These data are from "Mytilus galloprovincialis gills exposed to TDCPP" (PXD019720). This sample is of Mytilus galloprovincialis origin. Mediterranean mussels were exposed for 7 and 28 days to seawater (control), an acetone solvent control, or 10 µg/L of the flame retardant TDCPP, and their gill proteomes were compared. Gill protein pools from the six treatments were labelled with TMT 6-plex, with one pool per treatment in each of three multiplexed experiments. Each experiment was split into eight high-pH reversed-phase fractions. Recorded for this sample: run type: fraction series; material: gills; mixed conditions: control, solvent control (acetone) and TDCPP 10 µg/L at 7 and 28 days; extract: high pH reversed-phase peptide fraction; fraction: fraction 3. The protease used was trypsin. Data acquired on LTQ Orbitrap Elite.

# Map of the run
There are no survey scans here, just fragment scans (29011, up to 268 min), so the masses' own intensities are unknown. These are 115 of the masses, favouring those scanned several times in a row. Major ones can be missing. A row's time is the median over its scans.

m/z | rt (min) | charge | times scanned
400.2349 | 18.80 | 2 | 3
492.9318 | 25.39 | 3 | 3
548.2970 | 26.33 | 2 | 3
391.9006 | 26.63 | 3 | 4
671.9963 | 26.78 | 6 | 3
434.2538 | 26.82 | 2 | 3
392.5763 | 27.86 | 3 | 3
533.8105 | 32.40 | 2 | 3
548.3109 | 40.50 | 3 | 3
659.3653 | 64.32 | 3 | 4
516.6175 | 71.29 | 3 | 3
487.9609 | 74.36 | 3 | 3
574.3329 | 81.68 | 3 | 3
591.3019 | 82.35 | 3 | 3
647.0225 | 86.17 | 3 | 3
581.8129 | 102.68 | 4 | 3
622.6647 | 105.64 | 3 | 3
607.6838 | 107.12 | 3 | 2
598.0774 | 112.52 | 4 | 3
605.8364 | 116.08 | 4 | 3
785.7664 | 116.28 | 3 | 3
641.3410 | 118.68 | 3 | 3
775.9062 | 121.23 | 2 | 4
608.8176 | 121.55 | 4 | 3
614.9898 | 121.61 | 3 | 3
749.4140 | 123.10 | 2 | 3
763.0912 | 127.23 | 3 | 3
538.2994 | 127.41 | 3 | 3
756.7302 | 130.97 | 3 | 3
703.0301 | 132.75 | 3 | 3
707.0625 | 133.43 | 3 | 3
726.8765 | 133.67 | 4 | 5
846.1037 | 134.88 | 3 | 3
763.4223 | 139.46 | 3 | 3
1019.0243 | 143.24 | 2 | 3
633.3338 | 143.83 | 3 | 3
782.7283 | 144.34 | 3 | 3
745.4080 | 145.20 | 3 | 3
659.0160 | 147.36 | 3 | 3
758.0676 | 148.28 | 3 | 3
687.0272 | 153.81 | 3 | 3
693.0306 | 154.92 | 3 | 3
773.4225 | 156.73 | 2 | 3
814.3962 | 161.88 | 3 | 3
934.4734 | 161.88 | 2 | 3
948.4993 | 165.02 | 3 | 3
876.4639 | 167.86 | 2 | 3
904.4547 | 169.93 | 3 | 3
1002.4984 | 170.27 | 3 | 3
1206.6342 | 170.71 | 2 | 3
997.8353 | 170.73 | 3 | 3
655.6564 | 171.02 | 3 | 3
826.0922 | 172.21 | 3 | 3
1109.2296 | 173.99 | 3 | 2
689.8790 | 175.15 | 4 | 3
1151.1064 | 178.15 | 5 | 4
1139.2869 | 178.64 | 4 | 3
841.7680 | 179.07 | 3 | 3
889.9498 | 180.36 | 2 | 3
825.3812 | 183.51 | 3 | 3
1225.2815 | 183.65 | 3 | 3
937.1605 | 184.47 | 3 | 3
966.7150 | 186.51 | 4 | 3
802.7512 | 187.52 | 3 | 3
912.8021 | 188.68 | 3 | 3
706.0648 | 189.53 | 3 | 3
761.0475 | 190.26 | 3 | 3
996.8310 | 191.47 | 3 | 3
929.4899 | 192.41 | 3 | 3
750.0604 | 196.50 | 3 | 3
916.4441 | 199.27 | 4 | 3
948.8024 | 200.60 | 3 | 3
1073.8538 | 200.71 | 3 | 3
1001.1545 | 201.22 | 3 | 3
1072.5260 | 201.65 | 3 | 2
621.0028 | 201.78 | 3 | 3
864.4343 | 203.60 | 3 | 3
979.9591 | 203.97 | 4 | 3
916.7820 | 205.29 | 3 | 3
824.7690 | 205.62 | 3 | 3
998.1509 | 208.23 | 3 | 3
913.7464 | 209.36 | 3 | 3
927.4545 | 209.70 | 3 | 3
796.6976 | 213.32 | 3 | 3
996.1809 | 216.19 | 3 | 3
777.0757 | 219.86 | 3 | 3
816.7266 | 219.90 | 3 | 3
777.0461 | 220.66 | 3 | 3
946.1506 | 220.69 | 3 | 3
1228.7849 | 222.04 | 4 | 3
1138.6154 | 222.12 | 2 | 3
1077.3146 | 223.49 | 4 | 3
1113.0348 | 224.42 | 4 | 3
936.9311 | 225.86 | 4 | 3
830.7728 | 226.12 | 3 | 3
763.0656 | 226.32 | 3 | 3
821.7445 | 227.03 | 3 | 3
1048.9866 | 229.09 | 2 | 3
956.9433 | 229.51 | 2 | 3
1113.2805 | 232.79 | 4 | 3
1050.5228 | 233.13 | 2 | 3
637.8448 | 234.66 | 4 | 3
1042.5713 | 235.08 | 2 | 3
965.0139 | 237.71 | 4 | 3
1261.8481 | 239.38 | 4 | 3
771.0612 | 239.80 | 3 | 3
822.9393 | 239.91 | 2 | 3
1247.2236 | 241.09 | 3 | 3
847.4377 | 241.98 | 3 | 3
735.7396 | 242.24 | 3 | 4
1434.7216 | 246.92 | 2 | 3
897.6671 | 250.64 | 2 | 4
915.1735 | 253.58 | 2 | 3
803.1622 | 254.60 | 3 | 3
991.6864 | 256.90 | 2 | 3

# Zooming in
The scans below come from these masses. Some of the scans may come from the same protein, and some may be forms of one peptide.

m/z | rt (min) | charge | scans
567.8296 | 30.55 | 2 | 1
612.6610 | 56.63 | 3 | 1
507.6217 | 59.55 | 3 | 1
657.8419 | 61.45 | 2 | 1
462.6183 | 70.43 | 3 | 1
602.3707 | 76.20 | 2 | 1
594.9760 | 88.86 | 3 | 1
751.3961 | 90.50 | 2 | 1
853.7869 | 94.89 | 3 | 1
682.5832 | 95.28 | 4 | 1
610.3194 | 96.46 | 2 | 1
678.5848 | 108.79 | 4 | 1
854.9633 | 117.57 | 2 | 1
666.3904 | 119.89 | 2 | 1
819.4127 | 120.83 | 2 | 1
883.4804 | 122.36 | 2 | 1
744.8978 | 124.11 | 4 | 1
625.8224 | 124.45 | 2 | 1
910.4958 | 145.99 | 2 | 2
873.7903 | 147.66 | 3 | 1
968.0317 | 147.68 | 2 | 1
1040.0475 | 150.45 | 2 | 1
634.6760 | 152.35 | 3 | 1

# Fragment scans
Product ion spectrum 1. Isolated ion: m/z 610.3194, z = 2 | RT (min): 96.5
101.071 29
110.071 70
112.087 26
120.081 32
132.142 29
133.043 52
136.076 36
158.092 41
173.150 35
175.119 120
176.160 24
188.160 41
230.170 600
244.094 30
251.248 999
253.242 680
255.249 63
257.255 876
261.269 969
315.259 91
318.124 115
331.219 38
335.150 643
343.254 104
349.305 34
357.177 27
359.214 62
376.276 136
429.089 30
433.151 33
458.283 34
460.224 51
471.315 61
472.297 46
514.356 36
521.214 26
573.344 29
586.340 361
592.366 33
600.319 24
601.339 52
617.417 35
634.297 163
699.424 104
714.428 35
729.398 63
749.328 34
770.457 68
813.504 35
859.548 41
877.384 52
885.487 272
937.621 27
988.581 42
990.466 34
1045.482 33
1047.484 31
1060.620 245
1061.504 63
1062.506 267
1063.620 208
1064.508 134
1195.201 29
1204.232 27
Proposed peptide: [TMT6plex]-LQDLADC[Carbamidomethyl]R
Conf.: very high
From: peptidylprolyl isomerase (MGAL_10B054611, A0A8B6D5D3)
Peak assignments: 101.071 Q immonium; 112.087 R-NH3 immonium; 133.043 C(cam) immonium; 158.092 y1-NH3; 175.119 y1; 230.170 intact tag; 315.259 a1; 318.124 y2-NH3; 335.150 y2; 343.254 b1; 357.177 internal QDL; 433.151 y3-NH3; 471.315 b2; 521.214 y4; 586.340 b3; 634.297 y5; 699.424 b4; 749.328 y6; 770.457 b5; 877.384 y7; 885.487 b6

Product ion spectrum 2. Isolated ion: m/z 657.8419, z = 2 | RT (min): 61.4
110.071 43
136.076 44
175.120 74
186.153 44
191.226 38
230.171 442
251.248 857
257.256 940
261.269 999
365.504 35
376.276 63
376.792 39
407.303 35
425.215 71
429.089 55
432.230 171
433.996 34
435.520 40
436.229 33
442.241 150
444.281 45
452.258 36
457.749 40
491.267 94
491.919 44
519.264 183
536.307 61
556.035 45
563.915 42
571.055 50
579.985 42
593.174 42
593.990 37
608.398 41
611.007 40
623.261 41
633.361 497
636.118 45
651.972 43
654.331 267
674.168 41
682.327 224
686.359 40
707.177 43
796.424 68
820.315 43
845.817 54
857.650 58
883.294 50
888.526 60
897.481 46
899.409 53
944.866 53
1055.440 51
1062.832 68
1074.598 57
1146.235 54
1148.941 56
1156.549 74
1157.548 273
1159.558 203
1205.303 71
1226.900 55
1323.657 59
Proposed peptide: [TMT6plex]-SDSYPC[Carbamidomethyl]K[TMT6plex]
Conf.: high
From: Contactin 1 (MGAL_10B010122, A0A8B6E9I2)
Peak assignments: 136.076 Y immonium; 230.171 intact tag; 376.276 y1; 432.230 b2; 491.267 a3; 519.264 b3; 536.307 y2; 633.361 y3; 654.331 a4; 682.327 b4; 796.424 y4

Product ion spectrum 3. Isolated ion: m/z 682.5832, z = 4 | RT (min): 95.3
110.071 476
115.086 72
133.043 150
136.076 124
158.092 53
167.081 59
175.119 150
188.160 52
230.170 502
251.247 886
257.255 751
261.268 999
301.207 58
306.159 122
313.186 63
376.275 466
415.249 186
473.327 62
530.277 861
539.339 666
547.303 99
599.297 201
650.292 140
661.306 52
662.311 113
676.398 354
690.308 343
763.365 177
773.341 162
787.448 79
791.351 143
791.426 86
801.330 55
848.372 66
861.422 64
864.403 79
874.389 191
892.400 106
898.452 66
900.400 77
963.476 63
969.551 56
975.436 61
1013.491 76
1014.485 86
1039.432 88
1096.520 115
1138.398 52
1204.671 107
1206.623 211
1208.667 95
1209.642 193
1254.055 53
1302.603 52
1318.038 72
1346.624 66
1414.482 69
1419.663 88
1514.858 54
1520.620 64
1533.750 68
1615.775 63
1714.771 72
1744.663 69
Proposed peptide: [TMT6plex]-AGGDC[Carbamidomethyl]TTM[Oxidation]LVLDREGDDHYK[TMT6plex]
Conf.: very high
From: Na(+)/H(+) exchange regulatory cofactor NHE-RF1 (MGAL_10B090183, A0A8B6EU84)
Peak assignments: 110.071 H immonium; 133.043 C(cam) immonium; 136.076 Y immonium; 230.170 intact tag; 301.207 b1; 376.275 y1; 415.249 b3; 530.277 b4; 539.339 y2; 662.311 a5; 676.398 y3; 690.308 b5; 763.365 a6; 773.341 b6-H2O; 791.351 b6; 791.426 y4; 864.403 a7; 874.389 b7-H2O; 892.400 b7; 963.476 y6; 975.436 b8-CH4SO; 1039.432 b8; 1346.624 y9-NH3

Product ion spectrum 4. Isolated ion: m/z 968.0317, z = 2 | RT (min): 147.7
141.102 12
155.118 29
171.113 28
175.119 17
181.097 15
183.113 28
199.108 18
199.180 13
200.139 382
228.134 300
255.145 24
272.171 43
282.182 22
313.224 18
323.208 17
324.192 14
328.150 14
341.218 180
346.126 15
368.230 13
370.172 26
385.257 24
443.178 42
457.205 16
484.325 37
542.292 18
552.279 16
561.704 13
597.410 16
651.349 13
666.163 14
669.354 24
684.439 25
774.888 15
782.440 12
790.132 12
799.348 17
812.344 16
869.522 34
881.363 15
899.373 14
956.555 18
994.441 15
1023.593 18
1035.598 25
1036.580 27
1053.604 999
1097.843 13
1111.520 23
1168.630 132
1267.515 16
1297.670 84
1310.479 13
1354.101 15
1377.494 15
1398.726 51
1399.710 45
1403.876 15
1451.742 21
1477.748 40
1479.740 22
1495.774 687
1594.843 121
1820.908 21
Proposed peptide: NLIVPTEDPSGQSIVLPR
Conf.: very high
From: Cilia- and flagella-associated protein 45 (MGAL_10B036346, A0A8B6EZW6)
Peak assignments: 171.113 internal PT-CO; 175.119 y1; 181.097 internal PT-H2O; 199.108 internal PT; 200.139 a2; 228.134 b2; 255.145 y2-NH3; 272.171 y2; 313.224 a3; 323.208 b3-H2O; 324.192 b3-NH3; 328.150 internal PTE; 341.218 b3; 346.126 internal TED; 368.230 y3-NH3; 370.172 internal PSGQ; 385.257 y3; 443.178 internal PTED; 457.205 internal PSGQS; 484.325 y4; 597.410 y5; 684.439 y6; 869.522 y8; 956.555 y9; 1035.598 y10-H2O; 1036.580 y10-NH3; 1053.604 y10; 1168.630 y11; 1297.670 y12; 1398.726 y13; 1451.742 b14; 1495.774 y14; 1594.843 y15

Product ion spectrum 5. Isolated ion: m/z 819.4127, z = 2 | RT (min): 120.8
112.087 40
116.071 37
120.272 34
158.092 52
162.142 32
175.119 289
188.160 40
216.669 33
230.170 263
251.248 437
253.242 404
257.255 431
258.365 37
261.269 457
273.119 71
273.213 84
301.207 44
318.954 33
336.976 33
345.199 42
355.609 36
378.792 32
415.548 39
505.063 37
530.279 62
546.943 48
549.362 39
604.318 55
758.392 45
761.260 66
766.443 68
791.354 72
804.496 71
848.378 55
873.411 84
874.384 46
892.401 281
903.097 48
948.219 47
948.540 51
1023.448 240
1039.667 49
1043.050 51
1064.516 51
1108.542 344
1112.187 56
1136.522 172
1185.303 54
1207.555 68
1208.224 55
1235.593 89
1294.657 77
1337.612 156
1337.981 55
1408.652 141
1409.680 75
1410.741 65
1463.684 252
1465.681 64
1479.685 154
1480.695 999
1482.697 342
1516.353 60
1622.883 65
Against scan 3, this peptide measures about 1089.49 Da lighter. The peaks in common include scan 3's b1, b4, b6 and b7.
Proposed peptide: [TMT6plex]-AGGDC[Carbamidomethyl]TTMLVLDR
Conf.: very high
From: Na(+)/H(+) exchange regulatory cofactor NHE-RF1 (MGAL_10B090183, A0A8B6EU84)
Peak assignments: 112.087 R-NH3 immonium; 158.092 y1-NH3; 175.119 y1; 230.170 intact tag; 273.119 y2-NH3; 273.213 a1; 301.207 b1; 530.279 b4; 791.354 b6; 874.384 b7-H2O; 892.401 b7; 1023.448 b8; 1108.542 y9; 1136.522 b9; 1235.593 b10; 1337.612 y12; 1463.684 b12
Likely also present: [TMT6plex]-DATSPGDYTLTLR, 2+, precursor 819.93. Ions: 758.392 b6; 766.443 y6; 873.411 b7; 1294.657 y12

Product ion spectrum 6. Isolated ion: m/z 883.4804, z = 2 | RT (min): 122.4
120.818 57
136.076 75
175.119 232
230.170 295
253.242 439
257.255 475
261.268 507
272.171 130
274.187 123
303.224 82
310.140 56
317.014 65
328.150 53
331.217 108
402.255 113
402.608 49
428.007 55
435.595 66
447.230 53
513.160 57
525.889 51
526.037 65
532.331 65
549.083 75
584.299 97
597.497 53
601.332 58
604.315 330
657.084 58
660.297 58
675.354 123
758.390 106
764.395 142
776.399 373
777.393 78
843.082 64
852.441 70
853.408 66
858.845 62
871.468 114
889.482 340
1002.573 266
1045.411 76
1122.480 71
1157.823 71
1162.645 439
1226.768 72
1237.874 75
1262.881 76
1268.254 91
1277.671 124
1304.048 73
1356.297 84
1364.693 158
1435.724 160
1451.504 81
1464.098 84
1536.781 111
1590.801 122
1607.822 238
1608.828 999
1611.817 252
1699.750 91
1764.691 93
Proposed peptide: [TMT6plex]-TASDATILYPTEVR
Conf.: very high
From: Contactin 1 (MGAL_10B010122, A0A8B6E9I2)
Peak assignments: 136.076 Y immonium; 175.119 y1; 230.170 intact tag; 274.187 y2; 303.224 a1; 310.140 internal PTE-H2O; 328.150 internal PTE; 331.217 b1; 402.255 b2; 584.299 y5-NH3; 601.332 y5; 604.315 b4; 675.354 b5; 758.390 b6-H2O; 764.395 y6; 776.399 b6; 871.468 b7-H2O; 889.482 b7; 1002.573 b8; 1162.645 y10; 1277.671 y11; 1364.693 y12

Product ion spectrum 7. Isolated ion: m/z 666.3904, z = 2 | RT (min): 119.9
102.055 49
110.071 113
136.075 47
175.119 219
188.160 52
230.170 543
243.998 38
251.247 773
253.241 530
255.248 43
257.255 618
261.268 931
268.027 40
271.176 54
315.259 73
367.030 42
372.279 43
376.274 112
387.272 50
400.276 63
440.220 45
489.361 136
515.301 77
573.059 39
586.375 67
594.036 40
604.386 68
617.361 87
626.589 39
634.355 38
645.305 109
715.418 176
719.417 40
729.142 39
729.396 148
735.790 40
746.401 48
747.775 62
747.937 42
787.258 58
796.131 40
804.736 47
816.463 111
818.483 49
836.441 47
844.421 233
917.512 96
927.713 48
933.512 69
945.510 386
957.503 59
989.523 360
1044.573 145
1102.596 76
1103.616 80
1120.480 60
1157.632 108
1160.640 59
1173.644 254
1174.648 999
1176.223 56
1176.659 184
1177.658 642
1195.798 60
Proposed peptide: [TMT6plex]-IGSVETEVLR
Conf.: very high
From: LIM domain-binding protein 3 (MGAL_10B071137, A0A8B6FJF6)
Peak assignments: 102.055 E immonium; 175.119 y1; 230.170 intact tag; 271.176 y2-NH3; 315.259 a1; 372.279 a2; 387.272 y3; 400.276 b2; 586.375 b4; 617.361 y5; 715.418 b5; 746.401 y6; 816.463 b6; 917.512 a7; 945.510 b7; 989.523 y9; 1044.573 b8
Likely also present: [TMT6plex]-GLDVDDIK[TMT6plex], 2+, precursor 666.89. Ions: 376.274 y1; 489.361 y2; 515.301 b3; 604.386 y3; 719.417 y4; 729.396 b5; 818.483 y5; 844.421 b6; 933.512 y6; 957.503 b7

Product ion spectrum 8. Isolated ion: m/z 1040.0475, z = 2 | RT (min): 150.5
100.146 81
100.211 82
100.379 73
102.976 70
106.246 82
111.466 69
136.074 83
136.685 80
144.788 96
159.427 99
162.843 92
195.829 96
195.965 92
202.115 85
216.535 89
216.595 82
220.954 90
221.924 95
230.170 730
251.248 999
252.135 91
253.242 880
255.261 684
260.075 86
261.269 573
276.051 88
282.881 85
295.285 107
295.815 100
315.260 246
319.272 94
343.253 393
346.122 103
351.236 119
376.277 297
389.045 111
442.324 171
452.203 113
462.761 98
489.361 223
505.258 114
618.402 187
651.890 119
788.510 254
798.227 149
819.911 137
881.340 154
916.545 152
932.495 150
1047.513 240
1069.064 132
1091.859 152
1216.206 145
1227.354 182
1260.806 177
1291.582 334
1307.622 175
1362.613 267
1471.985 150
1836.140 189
Proposed peptide: [TMT6plex]-IVGC[Carbamidomethyl]LC[Carbamidomethyl]DEDAVEIK[TMT6plex]
Conf.: very high
From: Cytochrome c oxidase subunit 5b (MGAL_10B081062, A0A8B6G281)
Peak assignments: 230.170 intact tag; 315.260 a1; 343.253 b1; 376.277 y1; 442.324 b2; 489.361 y2; 618.402 y3; 788.510 y5; 932.495 b6; 1047.513 b7; 1291.582 b9; 1307.622 y9; 1362.613 b10

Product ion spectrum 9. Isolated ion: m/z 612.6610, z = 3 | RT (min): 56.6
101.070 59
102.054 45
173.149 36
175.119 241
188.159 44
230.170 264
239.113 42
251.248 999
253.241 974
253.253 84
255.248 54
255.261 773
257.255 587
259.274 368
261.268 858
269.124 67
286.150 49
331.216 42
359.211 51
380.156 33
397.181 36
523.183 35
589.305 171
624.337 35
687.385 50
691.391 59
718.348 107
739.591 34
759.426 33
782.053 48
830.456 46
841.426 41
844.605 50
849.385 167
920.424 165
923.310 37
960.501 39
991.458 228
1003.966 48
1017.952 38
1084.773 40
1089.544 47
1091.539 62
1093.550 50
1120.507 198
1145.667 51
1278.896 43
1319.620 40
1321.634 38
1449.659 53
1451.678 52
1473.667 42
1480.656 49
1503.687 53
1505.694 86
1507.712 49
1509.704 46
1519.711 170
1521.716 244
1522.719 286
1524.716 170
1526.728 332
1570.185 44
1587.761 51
Proposed peptide: [TMT6plex]-EK[TMT6plex]EAAMEASQQR
Conf.: very high
From: Cilia- and flagella-associated protein 45 (MGAL_10B036346, A0A8B6EZW6)
Peak assignments: 101.070 Q immonium; 102.054 E immonium; 175.119 y1; 230.170 intact tag; 286.150 y2-NH3; 331.216 a1; 359.211 b1; 589.305 y5; 624.337 b7++; 718.348 y6; 849.385 y7; 920.424 y8; 991.458 y9; 1120.507 y10

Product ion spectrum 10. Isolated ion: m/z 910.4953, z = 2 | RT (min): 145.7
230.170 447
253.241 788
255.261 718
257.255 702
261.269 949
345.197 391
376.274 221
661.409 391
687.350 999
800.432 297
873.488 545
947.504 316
Proposed peptide: [TMT6plex]-DVAGDIFPDGEVK[TMT6plex]
Conf.: very high
From: Glucose-6-phosphate 1-dehydrogenase (MGAL_10B052569, A0A8B6F4F8)
Peak assignments: 230.170 intact tag; 345.197 b1; 376.274 y1; 661.409 y4; 687.350 b5; 800.432 b6; 873.488 y6; 947.504 b7

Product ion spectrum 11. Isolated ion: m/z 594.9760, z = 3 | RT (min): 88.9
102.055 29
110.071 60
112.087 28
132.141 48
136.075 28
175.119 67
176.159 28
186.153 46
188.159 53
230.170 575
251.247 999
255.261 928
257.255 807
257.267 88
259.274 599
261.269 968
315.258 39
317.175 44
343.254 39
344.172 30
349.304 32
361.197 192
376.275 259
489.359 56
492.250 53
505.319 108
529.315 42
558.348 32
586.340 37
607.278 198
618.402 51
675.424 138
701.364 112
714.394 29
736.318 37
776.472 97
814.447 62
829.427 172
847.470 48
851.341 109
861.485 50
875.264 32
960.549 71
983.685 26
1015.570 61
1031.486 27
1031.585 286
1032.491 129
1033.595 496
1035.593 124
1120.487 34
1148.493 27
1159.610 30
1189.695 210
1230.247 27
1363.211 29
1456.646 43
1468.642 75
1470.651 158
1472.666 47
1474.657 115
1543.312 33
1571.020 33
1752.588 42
Proposed peptide: [TMT6plex]-MMDEDRTGLEK[TMT6plex]
Conf.: high
From: Cilia- and flagella-associated protein 45 (MGAL_10B036346, A0A8B6EZW6)
Peak assignments: 102.055 E immonium; 112.087 R-NH3 immonium; 230.170 intact tag; 376.275 y1; 492.250 b2; 505.319 y2; 607.278 b3; 618.402 y3; 675.424 y4; 736.318 b4; 776.472 y5; 851.341 b5; 1148.493 b8-NH3; 1159.610 y8-NH3

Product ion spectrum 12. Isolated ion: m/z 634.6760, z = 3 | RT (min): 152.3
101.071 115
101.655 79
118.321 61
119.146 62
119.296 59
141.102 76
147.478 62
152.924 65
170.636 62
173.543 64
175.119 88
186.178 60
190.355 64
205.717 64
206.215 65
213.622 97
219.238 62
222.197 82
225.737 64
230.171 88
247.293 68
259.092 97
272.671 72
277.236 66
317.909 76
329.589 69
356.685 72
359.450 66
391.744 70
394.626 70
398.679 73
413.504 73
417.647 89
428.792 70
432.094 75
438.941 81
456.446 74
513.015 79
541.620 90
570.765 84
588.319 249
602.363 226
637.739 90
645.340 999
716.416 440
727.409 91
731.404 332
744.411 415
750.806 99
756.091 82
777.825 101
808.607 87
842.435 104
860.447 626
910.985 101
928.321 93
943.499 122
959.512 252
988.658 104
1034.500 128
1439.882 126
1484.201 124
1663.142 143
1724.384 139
Proposed peptide: [TMT6plex]-GVSN[Deamidated]GVQAVEEITNVR
Conf.: high
From: Na(+)/H(+) exchange regulatory cofactor NHE-RF1 (MGAL_10B090183, A0A8B6EU84)
Peak assignments: 101.071 Q immonium; 175.119 y1; 230.171 intact tag; 259.092 internal EE; 588.319 b4; 602.363 y5; 645.340 b5; 716.416 a6; 731.404 y6; 744.411 b6; 842.435 y7-H2O; 860.447 y7; 943.499 b8; 959.512 y8

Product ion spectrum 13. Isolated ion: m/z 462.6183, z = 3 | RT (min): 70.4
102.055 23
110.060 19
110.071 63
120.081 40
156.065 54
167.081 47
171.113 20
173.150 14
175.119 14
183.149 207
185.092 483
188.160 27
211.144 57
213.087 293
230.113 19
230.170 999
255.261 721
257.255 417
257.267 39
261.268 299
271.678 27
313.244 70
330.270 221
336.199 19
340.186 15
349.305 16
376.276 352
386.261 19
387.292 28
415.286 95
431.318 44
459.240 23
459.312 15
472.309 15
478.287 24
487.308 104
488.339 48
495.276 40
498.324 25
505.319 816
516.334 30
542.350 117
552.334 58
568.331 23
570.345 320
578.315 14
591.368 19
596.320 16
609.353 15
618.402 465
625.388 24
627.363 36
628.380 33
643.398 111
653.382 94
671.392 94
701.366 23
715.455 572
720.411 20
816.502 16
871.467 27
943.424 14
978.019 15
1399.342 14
Proposed peptide: [TMT6plex]-VNLDPLEK[TMT6plex]
Conf.: moderate
From: Uncharacterized protein (MGAL_10B033431, A0A8B6DQK4), if the peptide is right
Peak assignments: 102.055 E immonium; 230.170 intact tag; 340.186 internal PLE; 376.276 y1; 415.286 a2; 487.308 y2-H2O; 505.319 y2; 618.402 y3; 643.398 a4; 653.382 b4-H2O; 671.392 b4; 715.455 y4

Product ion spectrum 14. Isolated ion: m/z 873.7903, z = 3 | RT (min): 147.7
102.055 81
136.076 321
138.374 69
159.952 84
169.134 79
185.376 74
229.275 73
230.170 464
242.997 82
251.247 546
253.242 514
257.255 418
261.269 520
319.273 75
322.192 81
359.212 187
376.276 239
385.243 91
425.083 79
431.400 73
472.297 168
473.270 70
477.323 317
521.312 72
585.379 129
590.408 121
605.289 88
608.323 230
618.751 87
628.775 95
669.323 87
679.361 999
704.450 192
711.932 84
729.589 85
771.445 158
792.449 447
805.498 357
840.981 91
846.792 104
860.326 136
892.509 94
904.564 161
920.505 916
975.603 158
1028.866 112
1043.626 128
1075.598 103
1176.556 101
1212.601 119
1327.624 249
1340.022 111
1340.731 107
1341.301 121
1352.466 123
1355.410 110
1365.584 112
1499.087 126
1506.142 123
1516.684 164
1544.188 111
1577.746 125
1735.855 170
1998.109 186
Proposed peptide: [TMT6plex]-YAGSALQYEDSETAVTNLTK[TMT6plex]
Conf.: very high
From: Vacuolar protein sorting-associated protein VTA1 (MGAL_10B087172, A0A8B6E371)
Peak assignments: 102.055 E immonium; 136.076 Y immonium; 230.170 intact tag; 376.276 y1; 477.323 y2; 590.408 y3; 608.323 b4; 679.361 b5; 704.450 y4; 792.449 b6; 805.498 y5; 892.509 a7; 904.564 y6; 920.505 b7; 975.603 y7; 1212.601 b9

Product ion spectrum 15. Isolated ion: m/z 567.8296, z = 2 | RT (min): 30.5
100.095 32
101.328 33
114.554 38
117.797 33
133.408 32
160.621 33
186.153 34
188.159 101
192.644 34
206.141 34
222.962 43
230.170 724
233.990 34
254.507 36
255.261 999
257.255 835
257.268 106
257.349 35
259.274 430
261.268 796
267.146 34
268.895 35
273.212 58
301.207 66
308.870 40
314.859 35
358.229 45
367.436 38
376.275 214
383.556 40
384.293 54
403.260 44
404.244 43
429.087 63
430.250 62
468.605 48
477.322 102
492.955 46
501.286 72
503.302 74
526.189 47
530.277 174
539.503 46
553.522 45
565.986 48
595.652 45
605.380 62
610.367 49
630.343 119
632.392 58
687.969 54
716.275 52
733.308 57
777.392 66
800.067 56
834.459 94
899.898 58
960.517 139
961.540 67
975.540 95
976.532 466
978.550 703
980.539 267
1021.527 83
Proposed peptide: [TMT6plex]-AGGDQTK[TMT6plex]
Conf.: high
From: Na(+)/H(+) exchange regulatory cofactor NHE-RF1 (MGAL_10B090183, A0A8B6EU84)
Peak assignments: 230.170 intact tag; 273.212 a1; 301.207 b1; 358.229 b2; 376.275 y1; 477.322 y2; 530.277 b4; 605.380 y3; 834.459 y6

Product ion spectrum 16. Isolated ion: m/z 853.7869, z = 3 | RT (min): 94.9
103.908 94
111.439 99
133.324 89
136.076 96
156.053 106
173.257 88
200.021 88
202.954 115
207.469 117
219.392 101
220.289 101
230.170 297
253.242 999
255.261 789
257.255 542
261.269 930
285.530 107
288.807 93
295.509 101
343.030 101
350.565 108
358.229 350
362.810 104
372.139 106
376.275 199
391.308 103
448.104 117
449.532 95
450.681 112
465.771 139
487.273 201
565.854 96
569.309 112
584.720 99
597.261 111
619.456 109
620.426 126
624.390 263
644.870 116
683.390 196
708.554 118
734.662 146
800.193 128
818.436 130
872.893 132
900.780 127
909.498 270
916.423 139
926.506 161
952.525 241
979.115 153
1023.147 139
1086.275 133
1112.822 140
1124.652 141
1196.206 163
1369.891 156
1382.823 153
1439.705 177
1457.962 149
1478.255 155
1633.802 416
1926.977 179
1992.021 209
Proposed peptide: [TMT6plex]-QEPVSRPPPTSSN[Deamidated]GGVDFTK[TMT6plex]
Conf.: moderate
From: Na(+)/H(+) exchange regulatory cofactor NHE-RF1 (MGAL_10B090183, A0A8B6EU84), if the peptide is right
Peak assignments: 230.170 intact tag; 358.229 b1; 376.275 y1; 487.273 b2; 624.390 y3; 683.390 b4; 909.498 b6-NH3; 952.525 y7; 1439.705 y12; 1633.802 y14

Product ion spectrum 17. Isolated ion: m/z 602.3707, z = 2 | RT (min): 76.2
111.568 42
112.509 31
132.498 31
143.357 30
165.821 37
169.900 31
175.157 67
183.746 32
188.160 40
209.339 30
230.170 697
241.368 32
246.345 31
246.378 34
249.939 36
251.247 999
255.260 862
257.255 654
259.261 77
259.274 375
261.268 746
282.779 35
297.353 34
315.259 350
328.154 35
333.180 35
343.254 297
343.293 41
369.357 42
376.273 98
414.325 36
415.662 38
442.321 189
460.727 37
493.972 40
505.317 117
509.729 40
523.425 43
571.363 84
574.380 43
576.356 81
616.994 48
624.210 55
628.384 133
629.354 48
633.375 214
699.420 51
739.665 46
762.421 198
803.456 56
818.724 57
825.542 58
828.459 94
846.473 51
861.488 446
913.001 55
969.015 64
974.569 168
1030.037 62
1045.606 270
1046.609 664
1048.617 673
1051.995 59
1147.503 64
Proposed peptide: [TMT6plex]-IVEGAEK[TMT6plex]
Conf.: very high
From: Cytochrome c oxidase subunit 5b (MGAL_10B081062, A0A8B6G281)
Peak assignments: 230.170 intact tag; 315.259 a1; 343.254 b1; 376.273 y1; 414.325 a2; 442.321 b2; 505.317 y2; 571.363 b3; 576.356 y3; 628.384 b4; 633.375 y4; 699.420 b5; 762.421 y5; 828.459 b6; 861.488 y6

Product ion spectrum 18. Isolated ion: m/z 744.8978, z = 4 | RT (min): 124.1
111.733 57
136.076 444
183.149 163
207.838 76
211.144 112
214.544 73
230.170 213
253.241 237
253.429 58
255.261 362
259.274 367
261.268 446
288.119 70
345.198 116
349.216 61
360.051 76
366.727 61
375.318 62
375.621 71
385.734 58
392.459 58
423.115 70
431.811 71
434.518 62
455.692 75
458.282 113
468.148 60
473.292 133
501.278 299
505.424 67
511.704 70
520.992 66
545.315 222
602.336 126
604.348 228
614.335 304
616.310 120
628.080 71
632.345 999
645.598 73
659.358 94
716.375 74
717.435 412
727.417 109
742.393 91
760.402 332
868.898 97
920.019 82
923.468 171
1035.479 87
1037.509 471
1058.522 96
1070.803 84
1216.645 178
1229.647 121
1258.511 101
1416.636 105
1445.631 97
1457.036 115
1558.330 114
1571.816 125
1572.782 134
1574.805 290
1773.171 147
Proposed peptide: DK[TMT6plex]EGTYNPITGELIGAK[TMT6plex]DDTPQR
Conf.: high
From: a variant or close relative of Microtubule-associated protein Jupiter (MGAL_10B036561, A0A8B6CE16)
Peak assignments: 136.076 Y immonium; 230.170 intact tag; 288.119 internal EGT; 473.292 b2; 501.278 y4; 602.336 b3; 616.310 y5; 659.358 b4; 742.393 b5-H2O; 760.402 b5; 923.468 b6; 1037.509 b7; 1216.645 y9; 1229.647 b9-H2O

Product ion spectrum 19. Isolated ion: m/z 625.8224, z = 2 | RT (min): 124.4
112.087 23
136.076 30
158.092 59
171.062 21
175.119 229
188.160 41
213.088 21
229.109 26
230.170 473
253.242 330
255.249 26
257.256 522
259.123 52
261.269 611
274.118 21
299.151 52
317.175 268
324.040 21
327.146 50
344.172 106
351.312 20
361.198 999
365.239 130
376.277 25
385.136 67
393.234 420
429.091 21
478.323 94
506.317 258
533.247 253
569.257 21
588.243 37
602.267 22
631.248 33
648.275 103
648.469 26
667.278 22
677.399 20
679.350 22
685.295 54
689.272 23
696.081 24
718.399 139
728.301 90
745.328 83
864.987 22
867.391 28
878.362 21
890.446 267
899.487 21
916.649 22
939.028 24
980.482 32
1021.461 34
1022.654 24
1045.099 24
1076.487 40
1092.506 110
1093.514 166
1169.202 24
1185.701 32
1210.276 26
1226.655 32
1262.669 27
Proposed peptide: [TMT6plex]-YLPN[Deamidated]GDWR
Conf.: very high
From: C-type lectin domain-containing protein (MGAL_10B079896, A0A8B6EFJ2)
Peak assignments: 112.087 R-NH3 immonium; 136.076 Y immonium; 158.092 y1-NH3; 175.119 y1; 213.088 internal PN[Deamidated]; 230.170 intact tag; 344.172 y2-NH3; 361.198 y2; 365.239 a1; 385.136 internal PN[Deamidated]GD; 393.234 b1; 478.323 a2; 506.317 b2; 533.247 y4; 631.248 y5-NH3; 648.275 y5; 718.399 b4; 728.301 y6-NH3; 745.328 y6; 890.446 b6

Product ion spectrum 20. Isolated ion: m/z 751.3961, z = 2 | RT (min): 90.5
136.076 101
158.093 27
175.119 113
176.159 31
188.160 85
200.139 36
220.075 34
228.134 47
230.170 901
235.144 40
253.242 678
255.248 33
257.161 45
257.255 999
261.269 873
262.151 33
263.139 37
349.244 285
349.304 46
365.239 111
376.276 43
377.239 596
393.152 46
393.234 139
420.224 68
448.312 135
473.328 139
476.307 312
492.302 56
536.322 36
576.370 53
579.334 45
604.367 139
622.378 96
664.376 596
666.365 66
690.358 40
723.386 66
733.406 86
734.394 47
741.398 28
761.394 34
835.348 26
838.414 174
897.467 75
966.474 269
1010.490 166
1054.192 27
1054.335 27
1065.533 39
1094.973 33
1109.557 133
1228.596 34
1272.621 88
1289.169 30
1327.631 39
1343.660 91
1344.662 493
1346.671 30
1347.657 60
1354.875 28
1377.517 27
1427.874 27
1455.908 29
Proposed peptide: [TMT6plex]-YVSSGN[Deamidated]QVYVR
Conf.: very high
From: C1q domain-containing protein (MGAL_10B042162, A0A8B6FXF1)
Peak assignments: 136.076 Y immonium; 158.093 y1-NH3; 175.119 y1; 230.170 intact tag; 257.161 y2-NH3; 365.239 a1; 393.234 b1; 420.224 y3-NH3; 492.302 b2; 536.322 y4; 579.334 b3; 664.376 y5; 666.365 b4; 723.386 b5; 838.414 b6; 966.474 b7; 1010.490 y9; 1065.533 b8; 1109.557 y10; 1228.596 b9

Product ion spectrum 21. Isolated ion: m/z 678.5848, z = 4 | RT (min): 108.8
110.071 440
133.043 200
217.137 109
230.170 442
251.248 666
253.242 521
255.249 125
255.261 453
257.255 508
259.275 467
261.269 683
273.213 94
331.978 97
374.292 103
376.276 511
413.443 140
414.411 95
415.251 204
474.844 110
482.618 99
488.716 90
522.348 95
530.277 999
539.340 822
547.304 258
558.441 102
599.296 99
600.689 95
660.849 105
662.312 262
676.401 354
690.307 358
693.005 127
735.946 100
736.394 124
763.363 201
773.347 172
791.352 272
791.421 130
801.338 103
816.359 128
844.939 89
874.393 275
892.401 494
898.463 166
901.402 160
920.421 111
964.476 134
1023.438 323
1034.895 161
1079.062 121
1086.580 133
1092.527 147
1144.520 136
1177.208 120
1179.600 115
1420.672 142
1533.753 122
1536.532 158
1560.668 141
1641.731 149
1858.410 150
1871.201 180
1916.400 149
Relative to scan 3, the neutral mass is about 15.99 Da lighter. The peaks in common include that scan's b4, b5, b6, b7, y1, y2, y3 and y4. Shifted by that mass: that scan's b8 to 1023.438.
Proposed peptide: [TMT6plex]-AGGDC[Carbamidomethyl]TTMLVLDREGDDHYK[TMT6plex]
Conf.: very high
From: Na(+)/H(+) exchange regulatory cofactor NHE-RF1 (MGAL_10B090183, A0A8B6EU84)
Peak assignments: 110.071 H immonium; 133.043 C(cam) immonium; 230.170 intact tag; 273.213 a1; 376.276 y1; 415.251 b3; 530.277 b4; 539.340 y2; 662.312 a5; 676.401 y3; 690.307 b5; 763.363 a6; 773.347 b6-H2O; 791.352 b6; 791.421 y4; 844.939 y12++; 874.393 b7-H2O; 892.401 b7; 1023.438 b8; 1092.527 y7

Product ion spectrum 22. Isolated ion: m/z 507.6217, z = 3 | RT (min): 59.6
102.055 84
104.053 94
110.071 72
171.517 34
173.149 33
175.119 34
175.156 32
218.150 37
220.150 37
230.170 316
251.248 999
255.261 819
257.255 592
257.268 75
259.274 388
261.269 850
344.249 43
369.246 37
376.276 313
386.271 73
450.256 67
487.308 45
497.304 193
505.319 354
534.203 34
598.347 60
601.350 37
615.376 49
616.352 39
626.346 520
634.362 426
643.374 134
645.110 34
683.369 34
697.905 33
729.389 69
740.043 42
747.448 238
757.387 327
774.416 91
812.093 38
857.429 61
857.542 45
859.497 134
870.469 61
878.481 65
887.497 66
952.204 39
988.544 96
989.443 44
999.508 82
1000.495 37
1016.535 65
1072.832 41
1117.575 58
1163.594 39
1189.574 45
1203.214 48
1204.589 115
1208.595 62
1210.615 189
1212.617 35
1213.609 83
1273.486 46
Proposed peptide: [TMT6plex]-RQEMLEEK[TMT6plex]
Conf.: very high
From: Cilia- and flagella-associated protein 45 (MGAL_10B036346, A0A8B6EZW6)
Peak assignments: 102.055 E immonium; 104.053 M immonium; 230.170 intact tag; 376.276 y1; 386.271 b1; 487.308 y2-H2O; 497.304 b2-NH3; 505.319 y2; 615.376 a3; 616.352 y3-H2O; 626.346 b3-NH3; 634.362 y3; 643.374 b3; 747.448 y4; 757.387 b4-NH3; 774.416 b4; 859.497 a5; 870.469 b5-NH3; 878.481 y5; 887.497 b5; 988.544 a6; 999.508 b6-NH3; 1016.535 b6; 1117.575 y7-H2O

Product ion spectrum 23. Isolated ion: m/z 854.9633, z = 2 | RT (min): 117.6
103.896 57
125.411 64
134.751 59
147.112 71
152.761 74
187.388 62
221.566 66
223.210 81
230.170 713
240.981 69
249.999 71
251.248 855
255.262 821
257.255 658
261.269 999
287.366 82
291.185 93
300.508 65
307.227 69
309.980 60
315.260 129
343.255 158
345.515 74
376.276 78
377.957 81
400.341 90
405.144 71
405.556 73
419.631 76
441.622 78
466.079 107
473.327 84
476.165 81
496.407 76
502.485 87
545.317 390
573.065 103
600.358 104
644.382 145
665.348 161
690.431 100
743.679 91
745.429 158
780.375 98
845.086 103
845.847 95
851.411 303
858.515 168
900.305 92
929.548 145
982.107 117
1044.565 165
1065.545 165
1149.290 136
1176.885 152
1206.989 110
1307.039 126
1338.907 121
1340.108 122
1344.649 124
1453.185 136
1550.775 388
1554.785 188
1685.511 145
Proposed peptide: [TMT6plex]-ISDVTIADC[Carbamidomethyl]EK[TMT6plex]
Conf.: very high
From: Uridine diphosphate glucose pyrophosphatase NUDT14 (MGAL_10B084625, A0A8B6DCC2)
Peak assignments: 230.170 intact tag; 315.260 a1; 343.255 b1; 376.276 y1; 545.317 b3; 644.382 b4; 665.348 y3; 745.429 b5; 780.375 y4; 851.411 y5; 858.515 b6; 929.548 b7; 1065.545 y7

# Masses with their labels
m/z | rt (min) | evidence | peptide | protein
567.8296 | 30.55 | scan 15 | [TMT6plex]-AGGDQTK[TMT6plex] | Na(+)/H(+) exchange regulatory cofactor NHE-RF1 (A0A8B6EU84)
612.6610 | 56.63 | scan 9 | [TMT6plex]-EK[TMT6plex]EAAMEASQQR | Cilia- and flagella-associated protein 45 (A0A8B6EZW6)
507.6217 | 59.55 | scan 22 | [TMT6plex]-RQEMLEEK[TMT6plex] | Cilia- and flagella-associated protein 45 (A0A8B6EZW6)
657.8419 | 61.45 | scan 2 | [TMT6plex]-SDSYPC[Carbamidomethyl]K[TMT6plex] | Contactin 1 (A0A8B6E9I2)
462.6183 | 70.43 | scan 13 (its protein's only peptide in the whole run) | [TMT6plex]-VNLDPLEK[TMT6plex] (uncertain) | Uncharacterized protein (A0A8B6DQK4), if the peptide is right (rests on one peptide)
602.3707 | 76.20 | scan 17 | [TMT6plex]-IVEGAEK[TMT6plex] | Cytochrome c oxidase subunit 5b (A0A8B6G281)
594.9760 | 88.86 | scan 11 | [TMT6plex]-MMDEDRTGLEK[TMT6plex] | Cilia- and flagella-associated protein 45 (A0A8B6EZW6)
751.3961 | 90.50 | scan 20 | [TMT6plex]-YVSSGN[Deamidated]QVYVR | C1q domain-containing protein (A0A8B6FXF1)
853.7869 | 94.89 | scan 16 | [TMT6plex]-QEPVSRPPPTSSN[Deamidated]GGVDFTK[TMT6plex] (uncertain) | Na(+)/H(+) exchange regulatory cofactor NHE-RF1 (A0A8B6EU84), if the peptide is right
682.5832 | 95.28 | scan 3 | [TMT6plex]-AGGDC[Carbamidomethyl]TTM[Oxidation]LVLDREGDDHYK[TMT6plex] | Na(+)/H(+) exchange regulatory cofactor NHE-RF1 (A0A8B6EU84)
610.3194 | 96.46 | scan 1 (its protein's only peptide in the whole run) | [TMT6plex]-LQDLADC[Carbamidomethyl]R | peptidylprolyl isomerase (A0A8B6D5D3) (rests on one peptide)
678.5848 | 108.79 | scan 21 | [TMT6plex]-AGGDC[Carbamidomethyl]TTMLVLDREGDDHYK[TMT6plex] | Na(+)/H(+) exchange regulatory cofactor NHE-RF1 (A0A8B6EU84)
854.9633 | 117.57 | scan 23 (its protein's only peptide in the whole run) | [TMT6plex]-ISDVTIADC[Carbamidomethyl]EK[TMT6plex] | Uridine diphosphate glucose pyrophosphatase NUDT14 (A0A8B6DCC2) (rests on one peptide)
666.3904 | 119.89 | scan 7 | [TMT6plex]-IGSVETEVLR | LIM domain-binding protein 3 (A0A8B6FJF6)
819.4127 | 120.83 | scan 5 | [TMT6plex]-AGGDC[Carbamidomethyl]TTMLVLDR | Na(+)/H(+) exchange regulatory cofactor NHE-RF1 (A0A8B6EU84)
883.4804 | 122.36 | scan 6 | [TMT6plex]-TASDATILYPTEVR | Contactin 1 (A0A8B6E9I2)
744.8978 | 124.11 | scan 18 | DK[TMT6plex]EGTYNPITGELIGAK[TMT6plex]DDTPQR | a variant or close relative of Microtubule-associated protein Jupiter (A0A8B6CE16)
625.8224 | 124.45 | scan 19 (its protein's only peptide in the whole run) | [TMT6plex]-YLPN[Deamidated]GDWR | C-type lectin domain-containing protein (A0A8B6EFJ2) (rests on one peptide)
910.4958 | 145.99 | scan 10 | [TMT6plex]-DVAGDIFPDGEVK[TMT6plex] | Glucose-6-phosphate 1-dehydrogenase (A0A8B6F4F8)
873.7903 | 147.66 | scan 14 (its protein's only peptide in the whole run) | [TMT6plex]-YAGSALQYEDSETAVTNLTK[TMT6plex] | Vacuolar protein sorting-associated protein VTA1 (A0A8B6E371) (rests on one peptide)
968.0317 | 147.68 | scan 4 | NLIVPTEDPSGQSIVLPR | Cilia- and flagella-associated protein 45 (A0A8B6EZW6)
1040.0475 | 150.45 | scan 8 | [TMT6plex]-IVGC[Carbamidomethyl]LC[Carbamidomethyl]DEDAVEIK[TMT6plex] | Cytochrome c oxidase subunit 5b (A0A8B6G281)
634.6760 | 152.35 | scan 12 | [TMT6plex]-GVSN[Deamidated]GVQAVEEITNVR | Na(+)/H(+) exchange regulatory cofactor NHE-RF1 (A0A8B6EU84)

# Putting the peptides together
- Scans 2 and 6: 2 peptides of Contactin 1 (MGAL_10B010122, A0A8B6E9I2). These scans cover residues 1129-1149 of its 1277 residues.
- Scans 3, 5, 12, 15 and 21: 4 peptides of Na(+)/H(+) exchange regulatory cofactor NHE-RF1 (MGAL_10B090183, A0A8B6EU84). These scans cover residues 266-285, 307-322 and 405-411 of its 531 residues. Scan 16 may belong here too.
- Scans 4, 9, 11 and 22: 4 peptides of Cilia- and flagella-associated protein 45 (MGAL_10B036346, A0A8B6EZW6). These scans cover residues 50-57, 99-116, 144-155 and 303-313 of its 560 residues.
- Scans 8 and 17: 2 peptides of Cytochrome c oxidase subunit 5b (MGAL_10B081062, A0A8B6G281). These scans cover residues 57-63 and 105-118 of its 146 residues.